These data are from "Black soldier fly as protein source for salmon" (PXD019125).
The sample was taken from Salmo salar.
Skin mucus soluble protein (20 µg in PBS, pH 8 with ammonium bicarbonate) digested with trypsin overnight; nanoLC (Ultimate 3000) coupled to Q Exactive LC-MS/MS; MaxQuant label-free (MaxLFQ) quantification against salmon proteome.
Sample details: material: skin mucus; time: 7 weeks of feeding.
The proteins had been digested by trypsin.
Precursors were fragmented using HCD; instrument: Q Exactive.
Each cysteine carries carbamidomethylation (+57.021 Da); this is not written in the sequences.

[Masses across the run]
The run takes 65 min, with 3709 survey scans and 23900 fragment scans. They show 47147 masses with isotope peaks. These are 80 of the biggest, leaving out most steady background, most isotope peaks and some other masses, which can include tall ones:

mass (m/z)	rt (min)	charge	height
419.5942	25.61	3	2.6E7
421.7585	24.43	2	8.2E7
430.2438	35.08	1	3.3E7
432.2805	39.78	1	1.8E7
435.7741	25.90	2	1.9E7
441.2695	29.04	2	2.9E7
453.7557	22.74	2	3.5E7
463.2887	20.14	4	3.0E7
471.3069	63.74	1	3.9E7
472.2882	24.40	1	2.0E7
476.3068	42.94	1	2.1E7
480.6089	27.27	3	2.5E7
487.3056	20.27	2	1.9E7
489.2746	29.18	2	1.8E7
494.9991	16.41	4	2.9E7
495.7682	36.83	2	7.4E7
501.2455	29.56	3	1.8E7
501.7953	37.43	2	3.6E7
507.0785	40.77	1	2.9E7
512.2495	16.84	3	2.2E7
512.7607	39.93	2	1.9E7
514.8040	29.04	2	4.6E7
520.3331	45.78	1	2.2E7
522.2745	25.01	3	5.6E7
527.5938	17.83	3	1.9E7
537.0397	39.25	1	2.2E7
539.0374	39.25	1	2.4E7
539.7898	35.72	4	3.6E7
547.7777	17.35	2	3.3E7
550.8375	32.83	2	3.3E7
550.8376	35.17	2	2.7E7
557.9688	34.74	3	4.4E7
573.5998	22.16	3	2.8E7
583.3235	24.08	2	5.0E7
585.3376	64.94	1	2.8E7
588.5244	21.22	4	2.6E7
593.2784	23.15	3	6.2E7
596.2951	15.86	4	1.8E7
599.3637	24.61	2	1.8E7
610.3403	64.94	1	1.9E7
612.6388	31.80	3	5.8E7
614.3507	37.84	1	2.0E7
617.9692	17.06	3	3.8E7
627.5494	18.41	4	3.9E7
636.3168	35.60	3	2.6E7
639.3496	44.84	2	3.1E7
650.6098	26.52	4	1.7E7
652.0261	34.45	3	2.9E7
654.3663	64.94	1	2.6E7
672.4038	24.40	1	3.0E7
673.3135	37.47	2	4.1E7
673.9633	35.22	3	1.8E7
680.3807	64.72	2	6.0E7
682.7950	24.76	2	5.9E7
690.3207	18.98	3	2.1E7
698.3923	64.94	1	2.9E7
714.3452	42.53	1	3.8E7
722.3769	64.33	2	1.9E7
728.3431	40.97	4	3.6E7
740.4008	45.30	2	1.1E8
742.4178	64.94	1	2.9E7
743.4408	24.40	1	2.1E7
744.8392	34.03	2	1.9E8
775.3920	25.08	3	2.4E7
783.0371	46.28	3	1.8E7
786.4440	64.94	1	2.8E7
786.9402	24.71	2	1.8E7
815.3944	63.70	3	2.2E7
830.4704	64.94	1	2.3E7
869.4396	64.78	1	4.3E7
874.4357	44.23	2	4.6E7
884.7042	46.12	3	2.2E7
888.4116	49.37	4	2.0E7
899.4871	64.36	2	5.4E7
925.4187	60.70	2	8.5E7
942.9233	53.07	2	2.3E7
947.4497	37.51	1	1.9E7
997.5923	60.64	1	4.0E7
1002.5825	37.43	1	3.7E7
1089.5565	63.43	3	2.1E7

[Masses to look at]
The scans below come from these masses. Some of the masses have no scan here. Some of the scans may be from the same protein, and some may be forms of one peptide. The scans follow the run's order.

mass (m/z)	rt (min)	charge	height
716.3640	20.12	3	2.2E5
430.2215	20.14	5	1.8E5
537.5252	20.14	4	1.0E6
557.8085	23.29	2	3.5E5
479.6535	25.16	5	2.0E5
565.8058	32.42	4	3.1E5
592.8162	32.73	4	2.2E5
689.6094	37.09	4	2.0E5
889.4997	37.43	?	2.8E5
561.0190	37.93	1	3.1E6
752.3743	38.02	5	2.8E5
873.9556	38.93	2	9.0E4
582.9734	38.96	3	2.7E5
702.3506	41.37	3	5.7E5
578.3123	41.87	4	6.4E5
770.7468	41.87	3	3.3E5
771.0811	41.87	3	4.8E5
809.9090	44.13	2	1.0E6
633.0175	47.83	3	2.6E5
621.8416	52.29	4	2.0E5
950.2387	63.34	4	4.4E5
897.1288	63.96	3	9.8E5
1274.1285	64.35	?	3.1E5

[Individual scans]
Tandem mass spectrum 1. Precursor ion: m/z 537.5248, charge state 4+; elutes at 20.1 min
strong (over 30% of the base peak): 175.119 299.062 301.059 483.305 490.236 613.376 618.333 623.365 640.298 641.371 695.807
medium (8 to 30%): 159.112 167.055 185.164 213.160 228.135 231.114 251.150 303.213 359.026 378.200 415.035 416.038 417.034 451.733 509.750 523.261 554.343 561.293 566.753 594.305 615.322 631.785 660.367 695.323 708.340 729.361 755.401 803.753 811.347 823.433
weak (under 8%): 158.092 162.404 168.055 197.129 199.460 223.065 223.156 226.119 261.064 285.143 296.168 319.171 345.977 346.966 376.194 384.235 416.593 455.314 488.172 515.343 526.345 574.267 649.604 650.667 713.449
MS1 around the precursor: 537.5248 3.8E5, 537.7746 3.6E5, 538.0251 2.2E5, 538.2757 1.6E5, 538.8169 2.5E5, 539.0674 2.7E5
Ranking:
1) VRGAVASVQFDDFHKNSNR (prob. 0.99)
From: Major vault protein (LOC100380384, A0ABM3DSQ7)
Fragment ions: y1-NH3 = 158.09; y1 = 175.12; VQ internal = 228.14; b3-NH3 = 296.17; y3 = 376.19; y6^2 = 378.20; b4 = 384.24; y7^2 = 451.73; b5 = 483.31; y4 = 490.24; a6 = 526.35; b6 = 554.34; y9^2 = 566.75; a7 = 613.38; y5 = 618.33; b7-H2O = 623.37; y10-NH3^2 = 631.79; y10^2 = 640.30; b7 = 641.37; y11-H2O^2 = 695.32; y11-NH3^2 = 695.81; y6 = 755.40

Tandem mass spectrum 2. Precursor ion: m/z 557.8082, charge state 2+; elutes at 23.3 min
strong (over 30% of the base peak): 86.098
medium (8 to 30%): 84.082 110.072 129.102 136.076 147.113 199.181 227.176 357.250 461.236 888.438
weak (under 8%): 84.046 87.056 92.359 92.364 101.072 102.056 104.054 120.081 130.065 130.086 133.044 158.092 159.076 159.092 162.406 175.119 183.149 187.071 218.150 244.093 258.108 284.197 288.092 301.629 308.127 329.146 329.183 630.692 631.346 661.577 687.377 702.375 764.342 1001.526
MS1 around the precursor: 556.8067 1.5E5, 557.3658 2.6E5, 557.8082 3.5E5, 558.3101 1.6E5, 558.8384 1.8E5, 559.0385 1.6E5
Ranking:
1) ILGEAAVNEAK (prob. 0.99)
From: Major vault protein (LOC100380384, A0ABM3DSQ7)
Fragment ions: imm. E-H2O = 84.05; imm. K-NH3 = 84.08; imm. L/I = 86.10; imm. N = 87.06; imm. E = 102.06; y1-H2O = 129.10; y1-NH3 = 130.09; y1 = 147.11; GE-CO internal = 159.08; GE internal = 187.07; a2 = 199.18; y2 = 218.15; b2 = 227.18; NE internal = 244.09; GEA internal = 258.11; b3 = 284.20; GEAA internal = 329.15; y3-H2O = 329.18; y4 = 461.24; y6 = 631.35; y7 = 702.38; y9 = 888.44; y10 = 1001.53

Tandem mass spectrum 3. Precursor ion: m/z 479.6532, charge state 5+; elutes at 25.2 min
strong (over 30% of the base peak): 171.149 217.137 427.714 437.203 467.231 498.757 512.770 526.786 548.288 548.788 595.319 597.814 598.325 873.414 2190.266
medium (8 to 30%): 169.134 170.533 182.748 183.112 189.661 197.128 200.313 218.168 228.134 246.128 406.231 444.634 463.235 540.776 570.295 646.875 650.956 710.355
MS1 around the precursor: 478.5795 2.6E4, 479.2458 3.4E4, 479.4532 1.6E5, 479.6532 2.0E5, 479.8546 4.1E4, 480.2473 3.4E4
Ranking:
1) VVSYRVPHNAAVQVYDYREK with an M+1 precursor (prob. 0.90)
From: Major vault protein (LOC100380384, A0ABM3DSQ7)
Fragment ions: a2 = 171.15; y6^2 = 437.20; b9^2 = 526.79; y4 = 595.32; b11^2 = 597.81; y5 = 710.36; y6 = 873.41

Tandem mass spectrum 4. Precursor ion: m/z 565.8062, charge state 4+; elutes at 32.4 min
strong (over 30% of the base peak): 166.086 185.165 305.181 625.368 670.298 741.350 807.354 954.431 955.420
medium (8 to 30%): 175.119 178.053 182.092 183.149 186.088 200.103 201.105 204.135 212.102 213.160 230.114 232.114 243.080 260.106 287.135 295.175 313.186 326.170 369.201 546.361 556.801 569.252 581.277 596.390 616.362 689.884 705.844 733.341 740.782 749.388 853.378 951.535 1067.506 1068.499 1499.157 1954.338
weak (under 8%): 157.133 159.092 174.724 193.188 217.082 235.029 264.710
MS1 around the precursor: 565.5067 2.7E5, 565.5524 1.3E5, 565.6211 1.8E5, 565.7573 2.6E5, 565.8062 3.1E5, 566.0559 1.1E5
Ranking:
1) QAIPLDENEGIYVRDIKTGK with an M+1 precursor (prob. 0.90)
From: Major vault protein (LOC100380384, A0ABM3DSQ7)
Fragment ions: b2-H2O = 182.09; b2 = 200.10; y2 = 204.14; b3-H2O = 295.18; y3 = 305.18; b3 = 313.19; PLD internal = 326.17; y5 = 546.36; y11-H2O^2 = 616.36; y11^2 = 625.37; y12^2 = 689.88; b7-H2O = 749.39; b10 = 1067.51

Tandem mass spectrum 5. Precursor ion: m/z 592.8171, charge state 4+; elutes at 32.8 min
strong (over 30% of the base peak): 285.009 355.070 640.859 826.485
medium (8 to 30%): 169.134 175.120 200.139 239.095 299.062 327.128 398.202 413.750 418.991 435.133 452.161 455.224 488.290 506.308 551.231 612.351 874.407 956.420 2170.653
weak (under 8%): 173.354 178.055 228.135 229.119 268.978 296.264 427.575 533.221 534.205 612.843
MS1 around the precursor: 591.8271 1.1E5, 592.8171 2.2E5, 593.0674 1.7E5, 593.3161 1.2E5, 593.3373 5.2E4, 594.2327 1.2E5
Ranking:
1) QYCVILDPVGPDGKPQLGQKR (prob. 0.90)
From: Major vault protein (LOC100380384, A0ABM3DSQ7)
Fragment ions: y1 = 175.12; LD internal = 229.12; GPDG internal = 327.13; PDGK internal = 398.20; y7^2 = 413.75; y12^3 = 427.58; b3-NH3 = 435.13; b3 = 452.16; y9^2 = 506.31; b4-H2O = 533.22; b4-NH3 = 534.21; b4 = 551.23; y11^2 = 612.35; y12^2 = 640.86; y7 = 826.49; b7-H2O = 874.41

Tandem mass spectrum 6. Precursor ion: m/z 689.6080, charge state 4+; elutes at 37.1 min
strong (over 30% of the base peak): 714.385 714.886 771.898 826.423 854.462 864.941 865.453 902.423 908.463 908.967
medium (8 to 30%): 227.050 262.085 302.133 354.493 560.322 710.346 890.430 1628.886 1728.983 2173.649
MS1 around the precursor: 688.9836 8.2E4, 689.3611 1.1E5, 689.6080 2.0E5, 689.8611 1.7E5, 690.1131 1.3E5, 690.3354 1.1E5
Ranking:
1) FHQNSLVISSVDIQSVEPVDQRTR with an M+1 precursor (prob. 0.90)
From: Major vault protein (LOC100380384, A0ABM3DSQ7)
Fragment ions: SVD internal = 302.13; y4 = 560.32; y12^2 = 714.39; y12^2+i = 714.89; y13^2 = 771.90; b7 = 826.42; y15^2 = 864.94; y16^2 = 908.46; y16^2+i = 908.97

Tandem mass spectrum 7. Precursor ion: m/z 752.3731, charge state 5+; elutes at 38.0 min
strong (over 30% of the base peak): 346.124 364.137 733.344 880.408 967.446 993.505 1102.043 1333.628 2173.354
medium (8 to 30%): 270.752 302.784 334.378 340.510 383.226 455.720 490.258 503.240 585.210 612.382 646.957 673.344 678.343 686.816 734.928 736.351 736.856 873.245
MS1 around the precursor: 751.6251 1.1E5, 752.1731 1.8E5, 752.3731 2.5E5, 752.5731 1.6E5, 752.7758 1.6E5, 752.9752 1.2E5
Ranking:
1) MTMVPPRHYCVVLNPVARDDQGQVLFDQSGQAK with an M+1 precursor (prob. 0.30)
2) MTMVPPRHYCVVLN[Deamidated]PVARDDQGQVLFDQSGQAK (prob. 0.20)
3) MTMVPPRHYCVVLNPVARDDQ[Deamidated]GQVLFDQSGQAK (prob. 0.05)
4) MTMVPPRHYCVVLNPVARDDQGQ[Deamidated]VLFDQSGQAK (prob. 0.05)
5) other (prob. 0.40)
A deamidated peptide is hard to tell from a heavier isotope of the unmodified one.
From: Major vault protein (LOC100380384, A0ABM3DSQ7), if the peptide is right
Fragment ions (best match): b3-H2O = 346.12; b3 = 364.14; y5 = 490.26; b11^2 = 686.82; y7 = 733.34; b12^2 = 736.35; b12^2+i = 736.86; y8 = 880.41; y9 = 993.51

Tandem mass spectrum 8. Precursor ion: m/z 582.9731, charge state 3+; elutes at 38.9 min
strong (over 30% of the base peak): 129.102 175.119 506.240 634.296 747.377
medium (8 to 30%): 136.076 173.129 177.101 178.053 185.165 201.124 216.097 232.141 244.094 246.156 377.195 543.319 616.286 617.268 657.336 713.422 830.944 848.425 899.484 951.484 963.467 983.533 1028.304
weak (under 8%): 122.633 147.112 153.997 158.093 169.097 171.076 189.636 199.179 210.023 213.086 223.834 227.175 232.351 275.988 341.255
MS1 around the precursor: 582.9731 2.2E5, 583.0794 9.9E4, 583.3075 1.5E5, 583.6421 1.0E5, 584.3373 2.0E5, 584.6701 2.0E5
Ranking:
1) KLVDSIGADTLQEMAR (prob. 0.99)
From: Major vault protein (LOC100380384, A0ABM3DSQ7)
Fragment ions: y1-NH3 = 158.09; SI-CO internal = 173.13; y1 = 175.12; SI internal = 201.12; GAD internal = 244.09; y2 = 246.16; b3 = 341.26; y3 = 377.20; y4 = 506.24; b5 = 543.32; y5-H2O = 616.29; y5-NH3 = 617.27; y5 = 634.30; b7 = 713.42; y6 = 747.38; y7 = 848.43; b9 = 899.48; y8 = 963.47

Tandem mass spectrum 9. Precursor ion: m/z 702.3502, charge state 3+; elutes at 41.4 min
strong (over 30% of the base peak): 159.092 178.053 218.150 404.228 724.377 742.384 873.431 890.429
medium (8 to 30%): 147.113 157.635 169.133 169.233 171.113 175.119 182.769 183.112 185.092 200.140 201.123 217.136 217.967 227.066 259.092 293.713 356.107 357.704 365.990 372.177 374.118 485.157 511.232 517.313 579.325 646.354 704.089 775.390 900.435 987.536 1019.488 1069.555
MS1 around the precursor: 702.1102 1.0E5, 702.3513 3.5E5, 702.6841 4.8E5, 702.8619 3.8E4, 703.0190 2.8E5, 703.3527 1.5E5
Ranking:
1) AVIGHTYMLTQDEELWAK (prob. 0.99)
From: Major vault protein (LOC100380384, A0ABM3DSQ7)
Fragment ions: y1 = 147.11; imm. W = 159.09; b2 = 171.11; y2-H2O = 200.14; y2-NH3 = 201.12; y2 = 218.15; EE internal = 259.09; DEE-H2O internal = 356.11; EEL internal = 372.18; DEE internal = 374.12; y3 = 404.23; y4 = 517.31; b6 = 579.33; y5 = 646.35; b7-H2O = 724.38; b7 = 742.38; y6 = 775.39; b8 = 873.43; y7 = 890.43; b10-H2O = 1069.56

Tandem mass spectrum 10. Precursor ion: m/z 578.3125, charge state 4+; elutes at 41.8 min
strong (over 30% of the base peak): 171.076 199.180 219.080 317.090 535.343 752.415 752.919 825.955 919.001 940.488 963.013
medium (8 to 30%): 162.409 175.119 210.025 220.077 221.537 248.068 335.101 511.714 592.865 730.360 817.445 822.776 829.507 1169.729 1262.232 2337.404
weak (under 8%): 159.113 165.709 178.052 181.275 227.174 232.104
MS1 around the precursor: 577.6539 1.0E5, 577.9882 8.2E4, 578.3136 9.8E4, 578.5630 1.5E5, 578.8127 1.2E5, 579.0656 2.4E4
Ranking:
1) IICSSVFGFDDKLTVRPSLR (prob. 0.90)
From: Major vault protein (LOC100380384, A0ABM3DSQ7)
Fragment ions: y1 = 175.12; a2 = 199.18; CS-CO internal = 220.08; b2 = 227.17; CS internal = 248.07; CSS-H2O internal = 317.09; CSS internal = 335.10; y9^2 = 535.34; y10^2 = 592.87; y13^2 = 752.42; y13^2+i = 752.92; y14-NH3^2 = 817.45; y14^2 = 825.96; y16^2 = 919.00

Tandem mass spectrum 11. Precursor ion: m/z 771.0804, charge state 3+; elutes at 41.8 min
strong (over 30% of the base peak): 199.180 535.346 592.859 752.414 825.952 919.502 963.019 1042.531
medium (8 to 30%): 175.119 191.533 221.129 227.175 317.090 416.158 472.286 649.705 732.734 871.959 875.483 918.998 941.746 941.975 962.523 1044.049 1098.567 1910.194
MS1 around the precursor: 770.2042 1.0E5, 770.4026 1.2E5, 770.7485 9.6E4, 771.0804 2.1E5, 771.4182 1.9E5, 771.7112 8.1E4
Ranking:
1) IICSSVFGFDDKLTVRPSLR with an M+1 precursor (prob. 0.99)
From: Major vault protein (LOC100380384, A0ABM3DSQ7)
Fragment ions: y1 = 175.12; a2 = 199.18; b2 = 227.18; y4 = 472.29; y9^2 = 535.35; y10^2 = 592.86; y13^2 = 752.41; y14^2 = 825.95; y15^2 = 875.48; y16^2 = 919.00; y16^2+i = 919.50; y17^2 = 962.52; y17^2+i = 963.02; y18^2 = 1042.53

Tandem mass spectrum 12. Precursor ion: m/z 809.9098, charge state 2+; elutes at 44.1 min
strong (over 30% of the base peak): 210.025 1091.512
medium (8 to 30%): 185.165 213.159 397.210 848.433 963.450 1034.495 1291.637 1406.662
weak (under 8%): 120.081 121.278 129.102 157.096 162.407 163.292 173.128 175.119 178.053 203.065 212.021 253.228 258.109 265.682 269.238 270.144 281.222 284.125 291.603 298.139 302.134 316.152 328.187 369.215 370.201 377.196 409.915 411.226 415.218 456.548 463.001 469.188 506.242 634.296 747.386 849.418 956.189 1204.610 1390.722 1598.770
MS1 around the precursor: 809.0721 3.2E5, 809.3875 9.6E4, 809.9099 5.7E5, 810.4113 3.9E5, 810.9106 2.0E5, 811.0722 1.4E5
Relative to scan 8, this peptide measures about 128.09 Da lighter. Shared peaks include that scan's y1, y3, y4, y5, y6, y7 and y8. Moved by the same mass: scan 8's b3 to 213.16 (b2 here), b5 to 415.22 (b4 here).
Ranking:
1) LVDSIGADTLQEMAR (prob. 0.99)
From: Major vault protein (LOC100380384, A0ABM3DSQ7)
Fragment ions: y1 = 175.12; a2 = 185.17; DS internal = 203.07; b2 = 213.16; QE internal = 258.11; VDS-H2O internal = 284.13; DSI-H2O internal = 298.14; VDS internal = 302.13; DSI internal = 316.15; b3 = 328.19; y3 = 377.20; b4-H2O = 397.21; b4 = 415.22; y4 = 506.24; y5 = 634.30; y6 = 747.39; y7 = 848.43; y8 = 963.45; y9 = 1034.50; y10 = 1091.51; y11 = 1204.61; y12 = 1291.64; y13 = 1406.66

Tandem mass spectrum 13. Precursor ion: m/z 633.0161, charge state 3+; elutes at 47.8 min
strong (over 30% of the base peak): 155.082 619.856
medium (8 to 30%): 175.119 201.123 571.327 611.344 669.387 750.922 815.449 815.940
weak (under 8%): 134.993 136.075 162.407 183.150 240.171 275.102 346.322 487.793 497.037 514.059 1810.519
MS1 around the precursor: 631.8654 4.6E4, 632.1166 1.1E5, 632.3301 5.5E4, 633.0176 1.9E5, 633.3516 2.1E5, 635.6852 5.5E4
Ranking:
1) GPIEYVPPAAVEVMLRR (prob. 0.90)
From: Major vault protein (LOC100380384, A0ABM3DSQ7)
Fragment ions: imm. Y = 136.08; b2 = 155.08; y1 = 175.12; a3 = 240.17; y10^2 = 571.33; y11-NH3^2 = 611.34; y11^2 = 619.86; y12^2 = 669.39; y13^2 = 750.92; y14^2 = 815.45

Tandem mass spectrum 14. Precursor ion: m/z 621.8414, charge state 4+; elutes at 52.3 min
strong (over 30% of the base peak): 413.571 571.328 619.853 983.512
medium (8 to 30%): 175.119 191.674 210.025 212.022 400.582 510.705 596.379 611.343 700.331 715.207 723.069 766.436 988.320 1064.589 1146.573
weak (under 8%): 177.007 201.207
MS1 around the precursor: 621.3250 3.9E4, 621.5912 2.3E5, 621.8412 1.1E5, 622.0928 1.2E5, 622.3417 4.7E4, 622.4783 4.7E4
Ranking:
1) WMLRGPIEYVPPAAVEVMLRR with an M+1 precursor (prob. 0.90)
From: Major vault protein (LOC100380384, A0ABM3DSQ7)
Fragment ions: y1 = 175.12; y11^3 = 413.57; y10^2 = 571.33; y11-NH3^2 = 611.34; y11^2 = 619.85; b8 = 983.51; b9 = 1146.57

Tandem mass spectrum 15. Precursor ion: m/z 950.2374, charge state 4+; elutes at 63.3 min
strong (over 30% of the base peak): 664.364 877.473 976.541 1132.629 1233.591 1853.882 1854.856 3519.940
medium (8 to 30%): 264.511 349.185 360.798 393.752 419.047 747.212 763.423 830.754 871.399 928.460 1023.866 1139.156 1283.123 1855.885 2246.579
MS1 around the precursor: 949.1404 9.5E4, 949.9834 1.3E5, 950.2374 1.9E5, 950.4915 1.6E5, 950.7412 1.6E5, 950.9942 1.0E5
Ranking:
1) TGEEWLVTMAEREAHIPSVAEEVVGVVNVTTLSSR with an M+2 precursor (prob. 0.90)
From: Major vault protein (LOC100380384, A0ABM3DSQ7)
Fragment ions: y3 = 349.19; y6 = 664.36; y7 = 763.42; y8 = 877.47; y9 = 976.54; y11 = 1132.63; b22^2 = 1233.59; b23^2 = 1283.12; b16 = 1853.88

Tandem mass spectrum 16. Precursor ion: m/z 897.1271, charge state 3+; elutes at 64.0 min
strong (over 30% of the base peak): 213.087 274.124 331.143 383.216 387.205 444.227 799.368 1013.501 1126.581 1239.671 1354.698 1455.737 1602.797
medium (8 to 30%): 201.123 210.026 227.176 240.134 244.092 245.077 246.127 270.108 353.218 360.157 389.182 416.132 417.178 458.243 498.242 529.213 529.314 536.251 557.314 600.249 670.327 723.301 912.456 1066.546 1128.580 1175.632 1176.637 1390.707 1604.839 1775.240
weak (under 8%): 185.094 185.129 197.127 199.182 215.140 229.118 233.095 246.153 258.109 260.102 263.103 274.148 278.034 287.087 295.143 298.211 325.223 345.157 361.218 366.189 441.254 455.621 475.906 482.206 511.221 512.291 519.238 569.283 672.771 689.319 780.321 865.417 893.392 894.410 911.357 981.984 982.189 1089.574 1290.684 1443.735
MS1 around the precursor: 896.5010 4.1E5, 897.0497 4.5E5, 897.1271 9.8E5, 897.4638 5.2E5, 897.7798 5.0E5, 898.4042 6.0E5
Ranking:
1) AVCLLLGPDFFTDIITIETADHAR with an M+1 precursor (prob. 0.99)
From: Major vault protein (LOC100380384, A0ABM3DSQ7)
Fragment ions: PD-CO internal = 185.09; IT-H2O internal = 197.13; LL-CO internal = 199.18; DI-CO internal = 201.12; PD internal = 213.09; IT internal = 215.14; LL internal = 227.18; DI internal = 229.12; CL-CO internal = 246.13; y2 = 246.15; DF internal = 263.10; GPD internal = 270.11; CL internal = 274.12; FF internal = 295.14; b3 = 331.14; PDF internal = 360.16; y3-NH3 = 366.19; y3 = 383.22; CLL internal = 387.21; GPDF internal = 417.18; b4 = 444.23; y4 = 498.24; DFFT internal = 511.22; a5 = 529.31; b5 = 557.31; y5 = 569.28; y6 = 670.33; PDFFTD internal = 723.30; y7 = 799.37; y8 = 912.46; y9 = 1013.50; y19^2 = 1066.55; y10 = 1126.58; y11 = 1239.67; y12 = 1354.70; y13 = 1455.74; y14 = 1602.80

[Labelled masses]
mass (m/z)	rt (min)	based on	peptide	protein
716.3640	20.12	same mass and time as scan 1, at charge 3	VRGAVASVQFDDFHKNSNR	Major vault protein (A0ABM3DSQ7)
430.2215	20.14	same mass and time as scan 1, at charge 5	VRGAVASVQFDDFHKNSNR	Major vault protein (A0ABM3DSQ7)
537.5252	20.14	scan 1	VRGAVASVQFDDFHKNSNR	Major vault protein (A0ABM3DSQ7)
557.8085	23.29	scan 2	ILGEAAVNEAK	Major vault protein (A0ABM3DSQ7)
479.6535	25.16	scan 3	VVSYRVPHNAAVQVYDYREK with an M+1 precursor	Major vault protein (A0ABM3DSQ7)
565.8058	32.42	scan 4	QAIPLDENEGIYVRDIKTGK with an M+1 precursor	Major vault protein (A0ABM3DSQ7)
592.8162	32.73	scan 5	QYCVILDPVGPDGKPQLGQKR	Major vault protein (A0ABM3DSQ7)
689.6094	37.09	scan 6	FHQNSLVISSVDIQSVEPVDQRTR with an M+1 precursor	Major vault protein (A0ABM3DSQ7)
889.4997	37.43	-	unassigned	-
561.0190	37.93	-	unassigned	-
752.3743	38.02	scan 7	MTMVPPRHYCVVLNPVARDDQGQVLFDQSGQAK with an M+1 precursor (only a guess)	Major vault protein (A0ABM3DSQ7), if the peptide is right
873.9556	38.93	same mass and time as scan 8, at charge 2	KLVDSIGADTLQEMAR	Major vault protein (A0ABM3DSQ7)
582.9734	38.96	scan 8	KLVDSIGADTLQEMAR	Major vault protein (A0ABM3DSQ7)
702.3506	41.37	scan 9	AVIGHTYMLTQDEELWAK	Major vault protein (A0ABM3DSQ7)
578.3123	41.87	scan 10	IICSSVFGFDDKLTVRPSLR	Major vault protein (A0ABM3DSQ7)
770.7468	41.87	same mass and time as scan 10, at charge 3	IICSSVFGFDDKLTVRPSLR	Major vault protein (A0ABM3DSQ7)
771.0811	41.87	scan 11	IICSSVFGFDDKLTVRPSLR with an M+1 precursor	Major vault protein (A0ABM3DSQ7)
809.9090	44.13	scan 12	LVDSIGADTLQEMAR	Major vault protein (A0ABM3DSQ7)
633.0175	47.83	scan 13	GPIEYVPPAAVEVMLRR	Major vault protein (A0ABM3DSQ7)
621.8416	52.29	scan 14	WMLRGPIEYVPPAAVEVMLRR with an M+1 precursor	Major vault protein (A0ABM3DSQ7)
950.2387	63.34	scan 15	TGEEWLVTMAEREAHIPSVAEEVVGVVNVTTLSSR with an M+2 precursor	Major vault protein (A0ABM3DSQ7)
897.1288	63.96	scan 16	AVCLLLGPDFFTDIITIETADHAR with an M+1 precursor	Major vault protein (A0ABM3DSQ7)
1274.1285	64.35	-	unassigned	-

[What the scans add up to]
- Scans 1, 2, 3, 4, 5, 6, 8, 9, 10, 11, 12, 13, 14, 15 and 16: 14 peptides of Major vault protein (LOC100380384, A0ABM3DSQ7). These scans cover residues 260-315, 390-430, 433-450, 487-506, 543-566, 609-671, 755-765 and 817-832 of its 878 residues. Scan 7 may belong here too.